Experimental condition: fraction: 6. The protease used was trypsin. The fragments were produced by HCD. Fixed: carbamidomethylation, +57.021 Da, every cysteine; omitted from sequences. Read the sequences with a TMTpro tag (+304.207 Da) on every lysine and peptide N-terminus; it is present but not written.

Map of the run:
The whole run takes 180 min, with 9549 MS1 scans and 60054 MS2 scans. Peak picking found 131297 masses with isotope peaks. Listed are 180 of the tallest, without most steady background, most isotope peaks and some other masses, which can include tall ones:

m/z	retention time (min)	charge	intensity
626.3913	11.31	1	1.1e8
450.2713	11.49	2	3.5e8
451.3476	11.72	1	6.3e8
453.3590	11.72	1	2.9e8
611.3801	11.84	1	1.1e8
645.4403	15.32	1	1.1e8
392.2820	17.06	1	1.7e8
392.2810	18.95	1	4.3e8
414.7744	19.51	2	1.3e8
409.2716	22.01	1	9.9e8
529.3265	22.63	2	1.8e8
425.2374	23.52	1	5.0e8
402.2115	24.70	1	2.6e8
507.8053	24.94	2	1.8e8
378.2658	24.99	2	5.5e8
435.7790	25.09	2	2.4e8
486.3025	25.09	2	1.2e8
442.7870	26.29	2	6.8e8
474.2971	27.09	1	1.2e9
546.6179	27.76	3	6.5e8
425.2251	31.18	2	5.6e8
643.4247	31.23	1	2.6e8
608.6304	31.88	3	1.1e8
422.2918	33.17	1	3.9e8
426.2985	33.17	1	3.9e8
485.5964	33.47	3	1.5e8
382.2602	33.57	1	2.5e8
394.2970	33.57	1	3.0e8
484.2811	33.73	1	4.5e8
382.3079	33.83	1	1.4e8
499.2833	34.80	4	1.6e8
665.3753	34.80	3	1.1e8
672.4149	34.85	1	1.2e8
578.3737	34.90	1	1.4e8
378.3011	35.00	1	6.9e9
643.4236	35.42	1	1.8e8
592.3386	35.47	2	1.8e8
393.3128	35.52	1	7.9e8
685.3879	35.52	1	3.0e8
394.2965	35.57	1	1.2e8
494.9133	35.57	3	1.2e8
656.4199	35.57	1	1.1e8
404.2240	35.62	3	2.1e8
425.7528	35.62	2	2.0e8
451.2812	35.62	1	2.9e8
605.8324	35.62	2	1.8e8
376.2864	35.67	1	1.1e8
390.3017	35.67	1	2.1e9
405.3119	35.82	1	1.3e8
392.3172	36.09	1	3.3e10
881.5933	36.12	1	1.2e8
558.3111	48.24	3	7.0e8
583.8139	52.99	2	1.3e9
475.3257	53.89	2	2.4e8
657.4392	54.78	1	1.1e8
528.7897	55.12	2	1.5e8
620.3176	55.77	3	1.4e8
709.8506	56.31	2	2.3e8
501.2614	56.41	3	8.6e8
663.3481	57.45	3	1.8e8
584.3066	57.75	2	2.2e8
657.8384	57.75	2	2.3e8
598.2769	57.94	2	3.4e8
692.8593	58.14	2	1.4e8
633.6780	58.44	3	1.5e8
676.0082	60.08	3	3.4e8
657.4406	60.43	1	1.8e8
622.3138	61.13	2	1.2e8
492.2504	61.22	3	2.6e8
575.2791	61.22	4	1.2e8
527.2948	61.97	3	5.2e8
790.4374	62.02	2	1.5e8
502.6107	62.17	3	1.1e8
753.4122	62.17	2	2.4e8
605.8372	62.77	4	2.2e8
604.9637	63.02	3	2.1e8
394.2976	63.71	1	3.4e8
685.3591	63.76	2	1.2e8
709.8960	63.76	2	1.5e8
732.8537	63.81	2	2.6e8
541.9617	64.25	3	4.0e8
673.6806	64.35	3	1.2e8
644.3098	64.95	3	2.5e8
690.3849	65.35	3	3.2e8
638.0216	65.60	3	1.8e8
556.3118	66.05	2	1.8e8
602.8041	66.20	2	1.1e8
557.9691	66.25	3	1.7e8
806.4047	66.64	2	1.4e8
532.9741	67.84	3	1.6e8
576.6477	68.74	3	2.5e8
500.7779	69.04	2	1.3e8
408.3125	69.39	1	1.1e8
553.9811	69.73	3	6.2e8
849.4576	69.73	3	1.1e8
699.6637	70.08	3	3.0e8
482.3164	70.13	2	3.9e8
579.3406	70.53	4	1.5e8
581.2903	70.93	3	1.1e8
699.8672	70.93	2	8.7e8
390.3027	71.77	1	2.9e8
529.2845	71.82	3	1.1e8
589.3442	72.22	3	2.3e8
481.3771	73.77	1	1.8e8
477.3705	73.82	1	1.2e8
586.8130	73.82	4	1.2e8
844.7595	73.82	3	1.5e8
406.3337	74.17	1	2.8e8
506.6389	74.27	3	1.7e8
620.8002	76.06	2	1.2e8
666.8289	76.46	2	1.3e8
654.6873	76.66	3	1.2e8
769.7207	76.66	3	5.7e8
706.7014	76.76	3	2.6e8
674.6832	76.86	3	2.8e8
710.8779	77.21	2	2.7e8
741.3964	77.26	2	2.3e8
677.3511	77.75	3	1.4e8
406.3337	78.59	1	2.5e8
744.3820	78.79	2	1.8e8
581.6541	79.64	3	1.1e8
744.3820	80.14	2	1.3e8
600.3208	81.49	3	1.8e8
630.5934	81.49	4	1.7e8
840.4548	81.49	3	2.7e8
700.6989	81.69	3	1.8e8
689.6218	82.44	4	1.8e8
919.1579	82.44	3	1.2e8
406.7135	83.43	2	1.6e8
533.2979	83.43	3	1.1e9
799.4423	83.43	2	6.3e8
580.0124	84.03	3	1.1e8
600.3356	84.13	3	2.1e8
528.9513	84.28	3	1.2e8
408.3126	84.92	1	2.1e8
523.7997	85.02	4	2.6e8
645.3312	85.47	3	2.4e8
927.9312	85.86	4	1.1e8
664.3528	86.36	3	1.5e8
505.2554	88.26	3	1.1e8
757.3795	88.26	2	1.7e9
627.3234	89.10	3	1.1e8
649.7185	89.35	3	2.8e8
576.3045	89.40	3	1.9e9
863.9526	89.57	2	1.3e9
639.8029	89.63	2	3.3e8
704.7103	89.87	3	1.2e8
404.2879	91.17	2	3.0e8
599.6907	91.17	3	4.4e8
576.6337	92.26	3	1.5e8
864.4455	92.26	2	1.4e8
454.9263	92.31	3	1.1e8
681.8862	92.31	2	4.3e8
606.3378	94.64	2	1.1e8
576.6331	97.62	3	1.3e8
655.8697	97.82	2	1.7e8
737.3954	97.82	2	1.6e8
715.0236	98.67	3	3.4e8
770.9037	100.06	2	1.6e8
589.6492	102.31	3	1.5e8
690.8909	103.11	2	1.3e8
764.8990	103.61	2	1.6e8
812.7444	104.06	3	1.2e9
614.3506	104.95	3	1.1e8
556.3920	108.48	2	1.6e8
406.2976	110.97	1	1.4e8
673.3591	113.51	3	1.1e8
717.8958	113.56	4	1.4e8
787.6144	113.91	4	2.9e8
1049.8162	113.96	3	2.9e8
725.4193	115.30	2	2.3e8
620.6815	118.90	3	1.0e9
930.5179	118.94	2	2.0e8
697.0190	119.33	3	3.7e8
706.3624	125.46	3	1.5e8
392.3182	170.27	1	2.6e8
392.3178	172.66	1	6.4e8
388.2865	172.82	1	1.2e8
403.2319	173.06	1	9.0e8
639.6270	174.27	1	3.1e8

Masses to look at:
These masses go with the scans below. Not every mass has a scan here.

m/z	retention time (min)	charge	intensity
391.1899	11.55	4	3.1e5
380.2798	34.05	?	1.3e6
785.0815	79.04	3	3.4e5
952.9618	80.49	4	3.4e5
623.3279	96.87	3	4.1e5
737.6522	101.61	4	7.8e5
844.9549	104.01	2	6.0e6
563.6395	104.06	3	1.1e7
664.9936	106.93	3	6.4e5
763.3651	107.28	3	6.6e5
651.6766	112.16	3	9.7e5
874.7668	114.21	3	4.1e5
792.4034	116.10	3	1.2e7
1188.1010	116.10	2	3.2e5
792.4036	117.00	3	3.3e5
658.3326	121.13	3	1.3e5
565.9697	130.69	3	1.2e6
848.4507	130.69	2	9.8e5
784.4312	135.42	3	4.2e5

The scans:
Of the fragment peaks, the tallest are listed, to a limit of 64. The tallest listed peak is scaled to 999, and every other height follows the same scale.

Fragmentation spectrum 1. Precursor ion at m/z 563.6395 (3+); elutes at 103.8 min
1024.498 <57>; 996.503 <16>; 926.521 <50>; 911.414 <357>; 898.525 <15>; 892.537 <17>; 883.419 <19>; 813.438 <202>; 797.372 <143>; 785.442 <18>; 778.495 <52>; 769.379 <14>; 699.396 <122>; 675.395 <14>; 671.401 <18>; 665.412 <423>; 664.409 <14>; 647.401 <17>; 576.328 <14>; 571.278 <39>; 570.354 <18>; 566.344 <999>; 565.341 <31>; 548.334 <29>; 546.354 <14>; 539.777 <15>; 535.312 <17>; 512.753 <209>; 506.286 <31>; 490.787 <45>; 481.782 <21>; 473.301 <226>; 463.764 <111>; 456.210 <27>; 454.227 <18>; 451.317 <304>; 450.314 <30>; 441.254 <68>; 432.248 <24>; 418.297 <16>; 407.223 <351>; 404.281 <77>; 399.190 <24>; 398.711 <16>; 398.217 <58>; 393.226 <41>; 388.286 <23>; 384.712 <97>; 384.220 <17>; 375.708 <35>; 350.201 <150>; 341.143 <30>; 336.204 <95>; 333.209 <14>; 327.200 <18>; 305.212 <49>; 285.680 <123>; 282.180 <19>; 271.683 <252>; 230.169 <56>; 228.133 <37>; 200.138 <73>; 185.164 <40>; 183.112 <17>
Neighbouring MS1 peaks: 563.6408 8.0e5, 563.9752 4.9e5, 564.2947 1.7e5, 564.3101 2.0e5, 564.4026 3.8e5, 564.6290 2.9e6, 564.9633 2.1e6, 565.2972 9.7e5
Shortlist:
  VS(ph)PENLVDK, 0.99
Annotation: 451.317 = y(1) | 566.344 = y(2) | 665.412 = y(3) | 333.209 = y(3)²⁺ | 778.495 = y(4) | 892.537 = y(5) | 404.281 = b(1) | 571.278 = b(2) | 797.372 = b(4) | 911.414 = b(5) | 1024.498 = b(6) | 548.334 = y(2)-H2O | 647.401 = y(3)-H2O | 473.301 = b(2)-H3PO4 | 570.354 = b(3)-H3PO4 | 699.396 = b(4)-H3PO4 | 813.438 = b(5)-H3PO4 | 926.521 = b(6)-H3PO4 | 769.379 = a(4) | 883.419 = a(5) | 996.503 = a(6) | 200.138 = internal NL-CO | 228.133 = internal NL | 327.200 = internal NLV | 341.143 = internal PEN | 454.227 = internal PENL | 305.212 = whole tag

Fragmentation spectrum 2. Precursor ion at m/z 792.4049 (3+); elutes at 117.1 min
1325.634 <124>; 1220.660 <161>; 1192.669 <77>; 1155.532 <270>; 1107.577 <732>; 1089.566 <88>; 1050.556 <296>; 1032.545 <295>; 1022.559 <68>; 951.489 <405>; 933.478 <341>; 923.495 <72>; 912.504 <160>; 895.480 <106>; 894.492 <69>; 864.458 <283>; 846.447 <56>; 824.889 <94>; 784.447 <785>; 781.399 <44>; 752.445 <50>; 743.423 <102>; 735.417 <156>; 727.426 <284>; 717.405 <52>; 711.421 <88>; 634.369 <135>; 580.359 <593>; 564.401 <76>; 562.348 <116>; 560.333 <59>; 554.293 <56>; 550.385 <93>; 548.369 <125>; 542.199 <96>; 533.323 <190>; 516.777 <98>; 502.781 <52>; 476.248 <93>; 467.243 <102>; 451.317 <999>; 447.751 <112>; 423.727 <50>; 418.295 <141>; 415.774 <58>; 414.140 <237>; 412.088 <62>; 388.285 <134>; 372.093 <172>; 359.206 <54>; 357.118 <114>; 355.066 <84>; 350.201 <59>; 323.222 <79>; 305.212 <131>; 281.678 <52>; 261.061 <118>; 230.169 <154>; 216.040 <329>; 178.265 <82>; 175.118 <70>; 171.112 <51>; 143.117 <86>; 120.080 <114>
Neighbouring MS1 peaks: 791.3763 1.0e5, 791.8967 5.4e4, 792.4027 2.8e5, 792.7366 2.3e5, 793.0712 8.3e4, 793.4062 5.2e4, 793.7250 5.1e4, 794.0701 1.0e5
Shortlist:
  LDTTESVGIY(ph)QGFEK, 0.99
Annotation: 451.317 = y(1) | 580.359 = y(2) | 727.426 = y(3) | 784.447 = y(4) | 912.504 = y(5) | 1155.532 = y(6) | 1325.634 = y(8) | 418.295 = b(1) | 533.323 = b(2) | 634.369 = b(3) | 735.417 = b(4) | 864.458 = b(5) | 951.489 = b(6) | 1050.556 = b(7) | 1107.577 = b(8) | 1220.660 = b(9) | 562.348 = y(2)-H2O | 281.678 = y(2)-H2O²⁺ | 894.492 = y(5)-H2O | 895.480 = y(5)-NH3 | 447.751 = y(5)-H2O²⁺ | 717.405 = b(4)-H2O | 846.447 = b(5)-H2O | 933.478 = b(6)-H2O | 1032.545 = b(7)-H2O | 1089.566 = b(8)-H2O | 923.495 = a(6) | 1022.559 = a(7) | 1192.669 = a(9) | 143.117 = internal GI-CO | 171.112 = internal GI | 357.118 = internal IY(ph) | 372.093 = internal Y(ph)Q | 414.140 = internal GIY(ph) | 542.199 = internal GIY(ph)Q | 120.080 = F immonium | 216.040 = Y(ph) immonium | 305.212 = whole tag

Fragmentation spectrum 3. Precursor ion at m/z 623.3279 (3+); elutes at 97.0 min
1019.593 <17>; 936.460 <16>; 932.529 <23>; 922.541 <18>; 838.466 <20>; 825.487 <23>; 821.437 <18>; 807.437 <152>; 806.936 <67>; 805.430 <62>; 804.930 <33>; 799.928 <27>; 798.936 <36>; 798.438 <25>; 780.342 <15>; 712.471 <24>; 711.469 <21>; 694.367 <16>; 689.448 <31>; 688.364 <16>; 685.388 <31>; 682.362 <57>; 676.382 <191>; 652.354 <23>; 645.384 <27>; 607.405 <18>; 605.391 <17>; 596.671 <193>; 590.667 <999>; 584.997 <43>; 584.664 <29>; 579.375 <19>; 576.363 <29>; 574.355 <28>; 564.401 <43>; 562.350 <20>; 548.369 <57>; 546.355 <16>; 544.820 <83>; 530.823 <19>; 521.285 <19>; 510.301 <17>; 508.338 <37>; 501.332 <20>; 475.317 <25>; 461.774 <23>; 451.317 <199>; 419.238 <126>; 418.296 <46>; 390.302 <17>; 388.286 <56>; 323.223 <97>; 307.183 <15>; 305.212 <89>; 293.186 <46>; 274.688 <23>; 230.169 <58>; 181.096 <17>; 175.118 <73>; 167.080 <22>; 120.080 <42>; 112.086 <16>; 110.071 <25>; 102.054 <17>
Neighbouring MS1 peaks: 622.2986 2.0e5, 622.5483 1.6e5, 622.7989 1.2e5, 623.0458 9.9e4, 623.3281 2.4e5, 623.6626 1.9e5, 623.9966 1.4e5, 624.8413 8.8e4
Shortlist:
  IGTLQDRPPS(ph)PFR, 0.98
Annotation: 175.118 = y(1) | 419.238 = y(3) | 780.342 = y(6) | 418.296 = b(1) | 475.317 = b(2) | 576.363 = b(3) | 689.448 = b(4) | 932.529 = b(6) | 544.820 = b(7)²⁺ | 682.362 = y(6)-H3PO4 | 838.466 = y(7)-H3PO4 | 676.382 = b(10)-H3PO4²⁺ | 798.438 = b(12)-H3PO4²⁺ | 390.302 = a(1) | 548.369 = a(3) | 590.667 = precursor-H3PO4³⁺ | 112.086 = R-NH3 immonium | 120.080 = F immonium | 305.212 = whole tag | 798.936 = b(12)-H3PO4²⁺ M+1

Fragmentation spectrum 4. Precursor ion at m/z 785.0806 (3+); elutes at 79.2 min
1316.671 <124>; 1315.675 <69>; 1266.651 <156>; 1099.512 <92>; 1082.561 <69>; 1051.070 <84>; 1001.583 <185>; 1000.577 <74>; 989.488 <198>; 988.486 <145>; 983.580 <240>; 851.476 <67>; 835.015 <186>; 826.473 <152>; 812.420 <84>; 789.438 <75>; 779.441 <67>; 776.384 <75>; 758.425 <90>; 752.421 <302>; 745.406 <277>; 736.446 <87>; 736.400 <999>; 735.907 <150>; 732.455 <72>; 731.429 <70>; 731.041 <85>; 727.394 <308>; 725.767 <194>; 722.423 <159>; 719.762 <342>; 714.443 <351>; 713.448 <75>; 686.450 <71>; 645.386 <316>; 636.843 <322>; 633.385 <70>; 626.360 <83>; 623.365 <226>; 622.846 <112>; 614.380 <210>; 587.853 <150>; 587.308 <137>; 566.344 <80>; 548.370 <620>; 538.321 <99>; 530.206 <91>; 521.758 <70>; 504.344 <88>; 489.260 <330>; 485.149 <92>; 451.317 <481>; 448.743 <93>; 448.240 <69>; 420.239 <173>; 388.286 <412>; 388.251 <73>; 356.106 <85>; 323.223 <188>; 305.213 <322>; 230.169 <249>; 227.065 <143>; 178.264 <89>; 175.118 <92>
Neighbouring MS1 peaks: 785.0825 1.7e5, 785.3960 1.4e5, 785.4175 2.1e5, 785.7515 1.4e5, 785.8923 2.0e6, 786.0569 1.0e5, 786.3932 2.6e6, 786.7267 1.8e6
Shortlist:
  DS(ph)PGKVPTAPS(ph)PK, 0.98
Annotation: 451.317 = y(1) | 548.370 = y(2) | 812.420 = y(4) | 420.239 = b(1) | 587.308 = b(5)²⁺ | 636.843 = b(6)²⁺ | 714.443 = y(4)-H3PO4 | 983.580 = y(7)-H3PO4 | 826.473 = y(10)-H2O²⁺ | 835.015 = y(11)-H3PO4²⁺ | 489.260 = b(2)-H3PO4 | 538.321 = b(5)-H3PO4²⁺ | 587.853 = b(6)-H3PO4²⁺ | 722.423 = b(9)-H3PO4²⁺ | 752.421 = precursor-H3PO4³⁺ | 686.450 = internal PGKV | 305.213 = whole tag

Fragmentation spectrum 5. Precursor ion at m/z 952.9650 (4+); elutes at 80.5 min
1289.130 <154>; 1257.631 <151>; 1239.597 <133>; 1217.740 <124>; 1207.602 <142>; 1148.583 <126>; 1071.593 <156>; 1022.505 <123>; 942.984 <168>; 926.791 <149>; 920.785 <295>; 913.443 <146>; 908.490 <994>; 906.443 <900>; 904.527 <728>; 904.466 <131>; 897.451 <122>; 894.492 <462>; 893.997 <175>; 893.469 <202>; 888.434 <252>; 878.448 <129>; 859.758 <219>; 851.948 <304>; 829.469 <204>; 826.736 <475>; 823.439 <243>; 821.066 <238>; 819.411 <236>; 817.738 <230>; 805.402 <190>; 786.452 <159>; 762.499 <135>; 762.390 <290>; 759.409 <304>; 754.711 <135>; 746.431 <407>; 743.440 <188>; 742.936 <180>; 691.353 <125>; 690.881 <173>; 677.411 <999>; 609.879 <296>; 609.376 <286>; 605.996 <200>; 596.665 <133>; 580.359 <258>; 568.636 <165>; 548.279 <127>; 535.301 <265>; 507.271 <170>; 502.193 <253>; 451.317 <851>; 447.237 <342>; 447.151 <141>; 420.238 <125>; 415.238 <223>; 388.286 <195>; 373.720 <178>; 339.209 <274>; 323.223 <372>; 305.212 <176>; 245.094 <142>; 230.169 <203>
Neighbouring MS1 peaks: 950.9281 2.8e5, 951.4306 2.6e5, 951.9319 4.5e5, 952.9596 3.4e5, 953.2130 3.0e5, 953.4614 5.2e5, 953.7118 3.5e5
Shortlist:
  DSPSAGSPM(ox)EQSESTLSQSPTS(ph)PTTRPTLK, 0.70
  DSPSAGSPM(ox)EQSESTLSQSPT(ph)SPTTRPTLK, 0.10
  DSPSAGSPM(ox)EQSESTLSQS(ph)PTSPTTRPTLK, 0.10
Same sequence; the site is what is uncertain.
Annotation (first sequence): 451.317 = y(1) | 762.499 = y(4) | 1217.740 = y(8) | 609.376 = y(8)²⁺ | 942.984 = y(14)²⁺ | 420.238 = b(1) | 507.271 = b(2) | 691.353 = b(4) | 762.390 = b(5) | 819.411 = b(6) | 906.443 = b(7) | 742.936 = y(11)-H3PO4²⁺ | 786.452 = y(12)-H3PO4²⁺ | 893.997 = y(14)-H3PO4²⁺ | 888.434 = b(7)-H2O | 878.448 = a(7) | 502.193 = internal PM(ox)EQ | 305.212 = whole tag | 609.879 = y(8)²⁺ M+1 | 743.440 = y(11)-H3PO4²⁺ M+1

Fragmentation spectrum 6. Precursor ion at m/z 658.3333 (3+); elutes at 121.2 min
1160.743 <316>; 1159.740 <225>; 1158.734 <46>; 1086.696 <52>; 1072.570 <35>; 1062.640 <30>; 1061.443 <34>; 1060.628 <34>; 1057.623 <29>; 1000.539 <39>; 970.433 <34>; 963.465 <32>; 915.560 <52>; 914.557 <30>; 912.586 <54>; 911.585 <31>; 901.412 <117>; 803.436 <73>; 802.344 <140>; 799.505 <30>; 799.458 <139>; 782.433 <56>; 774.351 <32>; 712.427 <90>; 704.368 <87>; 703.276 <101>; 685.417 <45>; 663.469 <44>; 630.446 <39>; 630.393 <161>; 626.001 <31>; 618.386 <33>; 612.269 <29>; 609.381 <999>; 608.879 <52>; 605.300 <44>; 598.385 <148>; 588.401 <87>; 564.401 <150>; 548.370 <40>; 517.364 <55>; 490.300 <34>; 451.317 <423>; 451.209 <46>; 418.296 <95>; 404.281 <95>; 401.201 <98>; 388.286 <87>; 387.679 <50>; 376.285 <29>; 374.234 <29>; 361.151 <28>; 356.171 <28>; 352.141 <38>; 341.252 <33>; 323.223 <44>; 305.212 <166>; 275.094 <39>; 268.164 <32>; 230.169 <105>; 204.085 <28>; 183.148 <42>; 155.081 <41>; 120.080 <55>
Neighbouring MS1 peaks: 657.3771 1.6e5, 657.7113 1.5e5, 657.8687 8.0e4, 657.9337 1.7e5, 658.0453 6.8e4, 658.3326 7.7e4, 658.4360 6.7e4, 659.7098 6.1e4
Shortlist:
  S(ph)ACVVCLSNFK, 0.98
Annotation: 451.317 = y(1) | 598.385 = y(2) | 712.427 = y(3) | 799.458 = y(4) | 1072.570 = y(6) | 703.276 = b(3) | 802.344 = b(4) | 901.412 = b(5) | 1061.443 = b(6) | 782.433 = y(4)-NH3 | 605.300 = b(3)-H3PO4 | 704.368 = b(4)-H3PO4 | 803.436 = b(5)-H3PO4 | 963.465 = b(6)-H3PO4 | 774.351 = a(4) | 361.151 = internal CLS | 120.080 = F immonium | 305.212 = whole tag

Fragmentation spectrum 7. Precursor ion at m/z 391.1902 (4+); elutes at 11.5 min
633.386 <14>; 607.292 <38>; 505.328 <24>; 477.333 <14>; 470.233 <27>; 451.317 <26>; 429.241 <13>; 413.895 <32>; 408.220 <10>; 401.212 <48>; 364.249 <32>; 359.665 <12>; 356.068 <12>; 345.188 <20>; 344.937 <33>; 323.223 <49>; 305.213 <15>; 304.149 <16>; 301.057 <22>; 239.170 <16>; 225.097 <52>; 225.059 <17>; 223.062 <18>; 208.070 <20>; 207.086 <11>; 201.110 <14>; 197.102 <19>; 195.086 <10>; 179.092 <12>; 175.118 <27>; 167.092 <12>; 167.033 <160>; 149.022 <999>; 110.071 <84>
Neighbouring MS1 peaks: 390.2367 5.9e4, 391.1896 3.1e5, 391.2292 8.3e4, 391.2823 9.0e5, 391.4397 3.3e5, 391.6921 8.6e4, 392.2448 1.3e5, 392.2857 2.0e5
Shortlist:
  SHSIQHS(ph)PER, 0.50
  something unlisted, 0.50
Annotation: 175.118 = y(1) | 401.212 = y(3) | 201.110 = y(3)²⁺ | 429.241 = b(5)²⁺ | 470.233 = y(4)-H3PO4 | 607.292 = y(5)-H3PO4 | 304.149 = y(5)-H3PO4²⁺ | 364.249 = a(1) | 110.071 = H immonium | 305.213 = whole tag

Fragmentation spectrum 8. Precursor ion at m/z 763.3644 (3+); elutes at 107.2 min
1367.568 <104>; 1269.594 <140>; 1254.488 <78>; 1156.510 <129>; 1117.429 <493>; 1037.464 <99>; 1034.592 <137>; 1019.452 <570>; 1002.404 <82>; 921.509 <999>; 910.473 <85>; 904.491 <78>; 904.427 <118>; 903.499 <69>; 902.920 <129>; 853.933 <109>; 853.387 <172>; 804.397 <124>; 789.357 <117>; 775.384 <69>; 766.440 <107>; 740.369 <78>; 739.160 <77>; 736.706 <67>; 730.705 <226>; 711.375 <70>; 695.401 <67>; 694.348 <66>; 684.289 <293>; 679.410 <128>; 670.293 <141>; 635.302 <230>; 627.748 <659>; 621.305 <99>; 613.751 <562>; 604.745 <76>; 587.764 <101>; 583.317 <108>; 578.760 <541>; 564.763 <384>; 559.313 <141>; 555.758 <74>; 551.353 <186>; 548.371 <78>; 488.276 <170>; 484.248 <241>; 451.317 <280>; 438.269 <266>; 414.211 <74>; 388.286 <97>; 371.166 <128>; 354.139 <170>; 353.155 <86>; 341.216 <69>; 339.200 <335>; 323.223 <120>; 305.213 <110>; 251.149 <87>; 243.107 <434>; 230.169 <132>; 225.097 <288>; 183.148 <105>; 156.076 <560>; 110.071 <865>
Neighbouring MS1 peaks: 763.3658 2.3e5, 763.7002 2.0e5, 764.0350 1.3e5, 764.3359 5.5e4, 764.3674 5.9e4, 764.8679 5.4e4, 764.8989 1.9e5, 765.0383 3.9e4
Shortlist:
  NS(ph)ASEEDHLPLQVLQSH, 0.80
  NSAS(ph)EEDHLPLQVLQSH, 0.05
  something unlisted, 0.15
Same sequence; the site is what is uncertain.
Annotation (first sequence): 156.076 = y(1) | 243.107 = y(2) | 371.166 = y(3) | 484.248 = y(4) | 583.317 = y(5) | 711.375 = y(6) | 921.509 = y(8) | 1034.592 = y(9) | 1002.404 = b(6) | 1117.429 = b(7) | 1254.488 = b(8) | 627.748 = b(8)²⁺ | 1367.568 = b(9) | 684.289 = b(9)²⁺ | 789.357 = b(11)²⁺ | 853.387 = b(12)²⁺ | 902.920 = b(13)²⁺ | 225.097 = y(2)-H2O | 353.155 = y(3)-H2O | 354.139 = y(3)-NH3 | 694.348 = y(6)-NH3 | 903.499 = y(8)-H2O | 904.491 = y(8)-NH3 | 488.276 = b(2)-H3PO4 | 559.313 = b(3)-H3PO4 | 775.384 = b(5)-H3PO4 | 904.427 = b(6)-H3PO4 | 1019.452 = b(7)-H3PO4 | 1156.510 = b(8)-H3PO4 | 578.760 = b(8)-H3PO4²⁺ | 1269.594 = b(9)-H3PO4 | 635.302 = b(9)-H3PO4²⁺ | 740.369 = b(11)-H3PO4²⁺ | 804.397 = b(12)-H3PO4²⁺ | 853.933 = b(13)-H3PO4²⁺ | 910.473 = b(14)-H3PO4²⁺ | 730.705 = precursor-H3PO4³⁺ | 251.149 = internal HL | 339.200 = internal PLQ | 341.216 = internal LQV | 438.269 = internal PLQV | 551.353 = internal PLQVL | 679.410 = internal PLQVLQ | 110.071 = H immonium | 305.213 = whole tag

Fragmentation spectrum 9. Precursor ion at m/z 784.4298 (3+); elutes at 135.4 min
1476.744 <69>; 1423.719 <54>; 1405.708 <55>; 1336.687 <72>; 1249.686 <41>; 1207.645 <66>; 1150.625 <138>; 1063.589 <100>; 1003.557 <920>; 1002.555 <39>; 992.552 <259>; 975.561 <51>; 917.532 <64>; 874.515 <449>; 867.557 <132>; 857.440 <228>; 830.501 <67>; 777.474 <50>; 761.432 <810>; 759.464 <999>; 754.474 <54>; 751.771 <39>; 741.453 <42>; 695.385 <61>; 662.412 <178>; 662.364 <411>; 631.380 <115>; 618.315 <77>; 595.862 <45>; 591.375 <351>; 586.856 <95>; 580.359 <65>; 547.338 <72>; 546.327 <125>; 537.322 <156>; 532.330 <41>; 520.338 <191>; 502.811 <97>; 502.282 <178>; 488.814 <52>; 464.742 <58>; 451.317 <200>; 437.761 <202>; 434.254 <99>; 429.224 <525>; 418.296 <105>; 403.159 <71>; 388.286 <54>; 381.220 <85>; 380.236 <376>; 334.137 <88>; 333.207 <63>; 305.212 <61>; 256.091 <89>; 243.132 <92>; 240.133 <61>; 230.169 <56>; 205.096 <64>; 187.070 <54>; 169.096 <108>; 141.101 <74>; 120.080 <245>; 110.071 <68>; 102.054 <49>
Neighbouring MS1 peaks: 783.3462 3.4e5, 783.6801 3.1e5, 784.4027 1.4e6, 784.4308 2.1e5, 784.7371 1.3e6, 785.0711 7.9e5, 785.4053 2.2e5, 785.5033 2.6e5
Shortlist:
  LPS(ph)LGLHSVAPSIDEK, 0.80
  something unlisted, 0.20
Annotation: 451.317 = y(1) | 580.359 = y(2) | 695.385 = y(3) | 992.552 = y(6) | 1063.589 = y(7) | 1249.686 = y(9) | 418.296 = b(1) | 754.474 = b(5)-H3PO4 | 867.557 = b(6)-H3PO4 | 502.811 = b(7)-H3PO4²⁺ | 546.327 = b(8)-H3PO4²⁺ | 595.862 = b(9)-H3PO4²⁺ | 631.380 = b(10)-H3PO4²⁺ | 751.771 = precursor-H3PO4³⁺ | 102.054 = E immonium | 110.071 = H immonium | 305.212 = whole tag

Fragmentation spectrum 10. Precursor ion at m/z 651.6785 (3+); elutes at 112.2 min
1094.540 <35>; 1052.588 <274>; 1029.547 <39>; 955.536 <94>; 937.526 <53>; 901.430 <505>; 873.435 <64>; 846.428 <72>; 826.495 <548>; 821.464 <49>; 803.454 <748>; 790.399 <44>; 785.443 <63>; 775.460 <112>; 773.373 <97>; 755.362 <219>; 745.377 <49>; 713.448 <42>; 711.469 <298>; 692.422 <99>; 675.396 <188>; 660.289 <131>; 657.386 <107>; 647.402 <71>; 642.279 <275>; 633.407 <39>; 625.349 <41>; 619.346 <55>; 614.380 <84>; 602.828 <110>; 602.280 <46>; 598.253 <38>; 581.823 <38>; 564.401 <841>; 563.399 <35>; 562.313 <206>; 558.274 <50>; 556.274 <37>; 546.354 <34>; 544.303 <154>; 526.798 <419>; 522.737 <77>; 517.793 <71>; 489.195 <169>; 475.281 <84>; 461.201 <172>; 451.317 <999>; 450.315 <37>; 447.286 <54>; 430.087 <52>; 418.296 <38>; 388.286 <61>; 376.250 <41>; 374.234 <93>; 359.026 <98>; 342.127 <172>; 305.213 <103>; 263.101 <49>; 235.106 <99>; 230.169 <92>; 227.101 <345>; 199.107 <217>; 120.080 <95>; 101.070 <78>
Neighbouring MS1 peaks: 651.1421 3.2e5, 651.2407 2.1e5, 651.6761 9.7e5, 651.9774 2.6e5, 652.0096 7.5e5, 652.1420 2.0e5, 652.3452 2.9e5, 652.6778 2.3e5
Shortlist:
  S(ph)TSLQPEDFIK, 0.90
  ST(ph)SLQPEDFIK, 0.10
Same sequence; the site is what is uncertain.
Annotation (first sequence): 451.317 = y(1) | 564.401 = y(2) | 711.469 = y(3) | 826.495 = y(4) | 955.536 = y(5) | 1052.588 = y(6) | 526.798 = y(6)²⁺ | 660.289 = b(3) | 773.373 = b(4) | 901.430 = b(5) | 937.526 = y(5)-H2O | 517.793 = y(6)-H2O²⁺ | 581.823 = y(7)-H2O²⁺ | 475.281 = b(2)-H3PO4 | 562.313 = b(3)-H3PO4 | 642.279 = b(3)-H2O | 675.396 = b(4)-H3PO4 | 755.362 = b(4)-H2O | 803.454 = b(5)-H3PO4 | 1029.547 = b(7)-H3PO4 | 745.377 = a(4) | 873.435 = a(5) | 199.107 = internal PE-CO | 227.101 = internal PE | 235.106 = internal DF-CO | 263.101 = internal DF | 342.127 = internal PED | 489.195 = internal PEDF | 602.280 = internal PEDFI | 101.070 = Q immonium | 120.080 = F immonium | 305.213 = whole tag

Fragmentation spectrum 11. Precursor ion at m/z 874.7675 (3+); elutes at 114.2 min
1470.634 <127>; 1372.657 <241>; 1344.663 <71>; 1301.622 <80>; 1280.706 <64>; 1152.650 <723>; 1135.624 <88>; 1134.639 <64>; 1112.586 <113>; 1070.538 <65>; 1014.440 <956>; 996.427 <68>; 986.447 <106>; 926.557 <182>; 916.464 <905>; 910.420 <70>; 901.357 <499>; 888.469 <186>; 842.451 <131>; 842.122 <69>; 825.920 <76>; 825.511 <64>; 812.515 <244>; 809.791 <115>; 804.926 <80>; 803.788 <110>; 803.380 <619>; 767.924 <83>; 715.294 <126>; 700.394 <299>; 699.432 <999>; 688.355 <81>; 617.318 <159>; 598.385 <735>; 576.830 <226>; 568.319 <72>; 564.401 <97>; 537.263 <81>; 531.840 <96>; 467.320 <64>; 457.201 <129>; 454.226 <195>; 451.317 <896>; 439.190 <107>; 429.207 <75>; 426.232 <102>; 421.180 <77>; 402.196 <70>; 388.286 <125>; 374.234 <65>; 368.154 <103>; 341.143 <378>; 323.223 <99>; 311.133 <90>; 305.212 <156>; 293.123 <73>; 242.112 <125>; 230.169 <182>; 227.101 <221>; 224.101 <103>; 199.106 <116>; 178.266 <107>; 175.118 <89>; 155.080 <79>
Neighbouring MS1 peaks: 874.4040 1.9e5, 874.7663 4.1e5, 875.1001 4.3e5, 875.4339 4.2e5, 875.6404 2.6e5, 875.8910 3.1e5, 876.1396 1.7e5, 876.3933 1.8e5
Shortlist:
  S(ph)QDADLPGSSGAPENLTFK, 0.98
Annotation: 451.317 = y(1) | 598.385 = y(2) | 699.432 = y(3) | 812.515 = y(4) | 926.557 = y(5) | 1152.650 = y(7) | 576.830 = y(7)²⁺ | 1280.706 = y(9) | 804.926 = y(13)²⁺ | 715.294 = b(3) | 901.357 = b(5) | 1014.440 = b(6) | 1470.634 = b(12) | 1134.639 = y(7)-H2O | 1135.624 = y(7)-NH3 | 568.319 = y(7)-NH3²⁺ | 617.318 = b(3)-H3PO4 | 688.355 = b(4)-H3PO4 | 803.380 = b(5)-H3PO4 | 916.464 = b(6)-H3PO4 | 996.427 = b(6)-H2O | 1070.538 = b(8)-H3PO4 | 1301.622 = b(11)-H3PO4 | 1372.657 = b(12)-H3PO4 | 986.447 = a(6) | 155.080 = internal PG | 199.106 = internal PE-CO | 224.101 = internal PGS-H2O | 227.101 = internal PE | 242.112 = internal PGS | 341.143 = internal PEN | 454.226 = internal PENL | 457.201 = internal PGSSGA | 305.212 = whole tag

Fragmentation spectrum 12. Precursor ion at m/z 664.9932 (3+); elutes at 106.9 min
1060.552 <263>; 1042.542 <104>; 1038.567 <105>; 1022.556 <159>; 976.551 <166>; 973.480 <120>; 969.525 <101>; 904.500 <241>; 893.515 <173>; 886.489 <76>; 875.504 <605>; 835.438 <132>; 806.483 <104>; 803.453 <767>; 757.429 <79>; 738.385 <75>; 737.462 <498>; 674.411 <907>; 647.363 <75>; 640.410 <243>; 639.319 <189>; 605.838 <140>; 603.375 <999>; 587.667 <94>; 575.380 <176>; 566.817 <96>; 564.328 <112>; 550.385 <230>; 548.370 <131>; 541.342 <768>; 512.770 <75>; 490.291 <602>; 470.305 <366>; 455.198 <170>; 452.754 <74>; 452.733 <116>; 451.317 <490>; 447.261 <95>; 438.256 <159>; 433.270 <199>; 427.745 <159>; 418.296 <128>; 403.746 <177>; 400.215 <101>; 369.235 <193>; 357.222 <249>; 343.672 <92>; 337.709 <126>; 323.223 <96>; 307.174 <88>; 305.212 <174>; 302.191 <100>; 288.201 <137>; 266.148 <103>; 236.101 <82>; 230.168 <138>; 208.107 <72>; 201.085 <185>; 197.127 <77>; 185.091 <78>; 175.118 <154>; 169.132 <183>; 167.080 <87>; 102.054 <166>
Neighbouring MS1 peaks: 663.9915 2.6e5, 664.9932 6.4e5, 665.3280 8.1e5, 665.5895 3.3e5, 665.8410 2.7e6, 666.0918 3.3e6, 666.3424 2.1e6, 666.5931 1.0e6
Shortlist:
  QGLAETSS(ph)PVAIS(ph)LR, 0.95
Annotation: 175.118 = y(1) | 288.201 = y(2) | 455.198 = y(3) | 639.319 = y(5) | 738.385 = y(6) | 835.438 = y(7) | 433.270 = b(1) | 490.291 = b(2) | 603.375 = b(3) | 674.411 = b(4) | 803.453 = b(5) | 904.500 = b(6) | 357.222 = y(3)-H3PO4 | 470.305 = y(4)-H3PO4 | 541.342 = y(5)-H3PO4 | 640.410 = y(6)-H3PO4 | 737.462 = y(7)-H3PO4 | 369.235 = y(7)-H3PO4²⁺ | 452.733 = y(8)-H3PO4²⁺ | 886.489 = b(6)-H2O | 1060.552 = b(8)-H3PO4 | 575.380 = a(3) | 169.132 = internal PV-CO | 197.127 = internal PV | 201.085 = internal AE | 102.054 = E immonium | 305.212 = whole tag

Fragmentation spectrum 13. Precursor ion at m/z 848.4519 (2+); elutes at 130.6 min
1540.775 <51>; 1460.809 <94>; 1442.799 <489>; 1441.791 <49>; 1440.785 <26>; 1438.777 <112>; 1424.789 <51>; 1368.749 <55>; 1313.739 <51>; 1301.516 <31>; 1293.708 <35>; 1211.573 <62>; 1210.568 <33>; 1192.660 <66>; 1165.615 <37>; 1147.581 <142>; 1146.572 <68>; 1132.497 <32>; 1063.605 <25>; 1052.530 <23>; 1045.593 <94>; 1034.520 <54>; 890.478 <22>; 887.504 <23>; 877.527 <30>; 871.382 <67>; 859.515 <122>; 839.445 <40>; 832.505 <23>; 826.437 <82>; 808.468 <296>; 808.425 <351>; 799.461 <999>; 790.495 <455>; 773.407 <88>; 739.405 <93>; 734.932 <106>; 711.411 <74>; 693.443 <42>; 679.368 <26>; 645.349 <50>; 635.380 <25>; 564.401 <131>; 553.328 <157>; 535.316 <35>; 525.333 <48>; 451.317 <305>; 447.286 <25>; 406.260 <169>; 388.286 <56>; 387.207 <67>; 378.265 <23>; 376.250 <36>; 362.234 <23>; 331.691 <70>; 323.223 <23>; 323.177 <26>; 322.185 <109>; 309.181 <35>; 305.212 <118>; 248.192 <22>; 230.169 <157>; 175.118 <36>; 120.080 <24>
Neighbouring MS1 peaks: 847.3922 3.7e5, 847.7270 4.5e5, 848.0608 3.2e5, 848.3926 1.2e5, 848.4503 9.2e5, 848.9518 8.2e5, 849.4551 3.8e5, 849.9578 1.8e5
Shortlist:
  TFWS(ph)PELK, 0.99
Annotation: 451.317 = y(1) | 564.401 = y(2) | 693.443 = y(3) | 790.495 = y(4) | 406.260 = b(1) | 553.328 = b(2) | 739.405 = b(3) | 1132.497 = b(6) | 859.515 = y(5)-H3PO4 | 1045.593 = y(6)-H3PO4 | 1192.660 = y(7)-H3PO4 | 535.316 = b(2)-H2O | 808.425 = b(4)-H3PO4 | 1034.520 = b(6)-H3PO4 | 378.265 = a(1) | 525.333 = a(2) | 711.411 = a(3) | 799.461 = precursor-H3PO4²⁺ | 839.445 = precursor-H2O²⁺ | 120.080 = F immonium | 305.212 = whole tag

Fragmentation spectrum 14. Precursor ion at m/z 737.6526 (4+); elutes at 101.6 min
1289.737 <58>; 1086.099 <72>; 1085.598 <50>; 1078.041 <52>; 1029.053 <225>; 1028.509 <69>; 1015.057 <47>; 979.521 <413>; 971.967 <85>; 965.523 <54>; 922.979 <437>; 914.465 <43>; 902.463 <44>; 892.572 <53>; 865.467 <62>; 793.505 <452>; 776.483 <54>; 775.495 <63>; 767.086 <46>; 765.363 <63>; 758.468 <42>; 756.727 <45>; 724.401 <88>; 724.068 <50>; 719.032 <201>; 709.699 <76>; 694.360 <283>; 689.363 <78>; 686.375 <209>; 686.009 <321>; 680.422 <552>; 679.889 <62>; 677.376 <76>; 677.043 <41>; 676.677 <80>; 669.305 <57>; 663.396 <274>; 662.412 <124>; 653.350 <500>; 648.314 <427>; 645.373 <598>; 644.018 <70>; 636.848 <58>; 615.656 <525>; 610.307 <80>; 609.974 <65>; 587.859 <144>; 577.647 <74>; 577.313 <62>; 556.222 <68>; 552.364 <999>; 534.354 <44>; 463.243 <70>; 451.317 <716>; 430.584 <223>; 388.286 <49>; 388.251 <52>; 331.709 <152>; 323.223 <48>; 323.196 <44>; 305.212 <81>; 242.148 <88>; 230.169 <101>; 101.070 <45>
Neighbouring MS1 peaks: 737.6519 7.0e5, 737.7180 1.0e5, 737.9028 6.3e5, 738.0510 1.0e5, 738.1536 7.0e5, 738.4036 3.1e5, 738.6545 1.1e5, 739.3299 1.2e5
Shortlist:
  S(ph)RPKDDPEVDDLVLQTK, 0.95
Annotation: 451.317 = y(1) | 552.364 = y(2) | 680.422 = y(3) | 793.505 = y(4) | 892.572 = y(5) | 636.848 = b(5)²⁺ | 694.360 = b(6)²⁺ | 463.243 = b(6)³⁺ | 609.974 = b(10)³⁺ | 971.967 = b(11)²⁺ | 648.314 = b(11)³⁺ | 1028.509 = b(12)²⁺ | 686.009 = b(12)³⁺ | 1078.041 = b(13)²⁺ | 719.032 = b(13)³⁺ | 756.727 = b(14)³⁺ | 534.354 = y(2)-H2O | 662.412 = y(3)-H2O | 663.396 = y(3)-NH3 | 331.709 = y(3)-H2O²⁺ | 775.495 = y(4)-H2O | 776.483 = y(4)-NH3 | 388.251 = y(4)-H2O²⁺ | 587.859 = b(5)-H3PO4²⁺ | 1289.737 = b(6)-H3PO4 | 645.373 = b(6)-H3PO4²⁺ | 865.467 = b(10)-H3PO4²⁺ | 922.979 = b(11)-H3PO4²⁺ | 979.521 = b(12)-H3PO4²⁺ | 1029.053 = b(13)-H3PO4²⁺ | 1085.598 = b(14)-H3PO4²⁺ | 242.148 = internal LQ | 556.222 = internal PEVDD | 669.305 = internal PEVDDL | 101.070 = Q immonium | 305.212 = whole tag | 610.307 = b(10)³⁺ M+1 | 1086.099 = b(14)-H3PO4²⁺ M+1

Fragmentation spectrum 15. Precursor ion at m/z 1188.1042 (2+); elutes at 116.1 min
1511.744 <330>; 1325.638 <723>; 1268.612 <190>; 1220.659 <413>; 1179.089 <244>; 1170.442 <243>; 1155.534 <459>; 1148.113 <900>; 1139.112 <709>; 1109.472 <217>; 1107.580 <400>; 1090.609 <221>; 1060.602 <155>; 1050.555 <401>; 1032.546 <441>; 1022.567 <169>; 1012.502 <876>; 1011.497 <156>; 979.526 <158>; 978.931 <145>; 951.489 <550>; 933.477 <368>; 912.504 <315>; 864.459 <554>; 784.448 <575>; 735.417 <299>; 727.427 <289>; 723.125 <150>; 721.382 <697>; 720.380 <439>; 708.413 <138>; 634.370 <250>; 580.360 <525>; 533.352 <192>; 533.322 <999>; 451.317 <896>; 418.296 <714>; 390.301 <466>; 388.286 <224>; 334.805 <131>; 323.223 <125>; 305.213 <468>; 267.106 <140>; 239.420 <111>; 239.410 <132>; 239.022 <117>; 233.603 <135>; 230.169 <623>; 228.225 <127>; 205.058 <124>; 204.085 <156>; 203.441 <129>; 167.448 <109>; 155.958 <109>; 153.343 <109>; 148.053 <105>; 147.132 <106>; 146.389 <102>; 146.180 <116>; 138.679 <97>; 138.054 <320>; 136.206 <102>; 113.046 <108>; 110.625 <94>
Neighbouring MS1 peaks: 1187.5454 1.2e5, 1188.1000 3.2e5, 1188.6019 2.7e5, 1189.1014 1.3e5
Same neutral mass as scan 2, in a different charge state. The peaks in common include that scan's b(9), y(1), y(2), y(3), y(4), y(5), y(6) and y(8).
Shortlist:
  LDTTESVGIY(ph)QGFEK, 0.99
Annotation: 451.317 = y(1) | 580.360 = y(2) | 727.427 = y(3) | 784.448 = y(4) | 912.504 = y(5) | 1155.534 = y(6) | 1268.612 = y(7) | 1325.638 = y(8) | 1511.744 = y(10) | 418.296 = b(1) | 533.322 = b(2) | 634.370 = b(3) | 735.417 = b(4) | 864.459 = b(5) | 951.489 = b(6) | 1050.555 = b(7) | 1107.580 = b(8) | 1220.659 = b(9) | 933.477 = b(6)-H2O | 1032.546 = b(7)-H2O | 390.301 = a(1) | 1022.567 = a(7) | 1139.112 = precursor-H3PO4²⁺ | 1179.089 = precursor-H2O²⁺ | 305.213 = whole tag

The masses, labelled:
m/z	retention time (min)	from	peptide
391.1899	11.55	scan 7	SHSIQHS(ph)PER (only a guess)
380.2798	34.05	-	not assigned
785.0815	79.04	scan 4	DS(ph)PGKVPTAPS(ph)PK
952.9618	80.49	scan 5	DSPSAGSPM(ox)EQSESTLSQSPTS(ph)PTTRPTLK (site uncertain)
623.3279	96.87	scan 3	IGTLQDRPPS(ph)PFR
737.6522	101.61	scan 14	S(ph)RPKDDPEVDDLVLQTK
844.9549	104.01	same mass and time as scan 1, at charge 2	VS(ph)PENLVDK
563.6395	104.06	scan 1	VS(ph)PENLVDK
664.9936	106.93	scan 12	QGLAETSS(ph)PVAIS(ph)LR
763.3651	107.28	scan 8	NS(ph)ASEEDHLPLQVLQSH (site uncertain)
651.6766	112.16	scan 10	S(ph)TSLQPEDFIK (site uncertain)
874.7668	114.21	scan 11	S(ph)QDADLPGSSGAPENLTFK
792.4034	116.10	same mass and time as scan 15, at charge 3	LDTTESVGIY(ph)QGFEK
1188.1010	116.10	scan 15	LDTTESVGIY(ph)QGFEK
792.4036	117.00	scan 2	LDTTESVGIY(ph)QGFEK
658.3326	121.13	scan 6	S(ph)ACVVCLSNFK
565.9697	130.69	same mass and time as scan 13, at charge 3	TFWS(ph)PELK
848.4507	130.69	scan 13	TFWS(ph)PELK
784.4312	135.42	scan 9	LPS(ph)LGLHSVAPSIDEK (uncertain)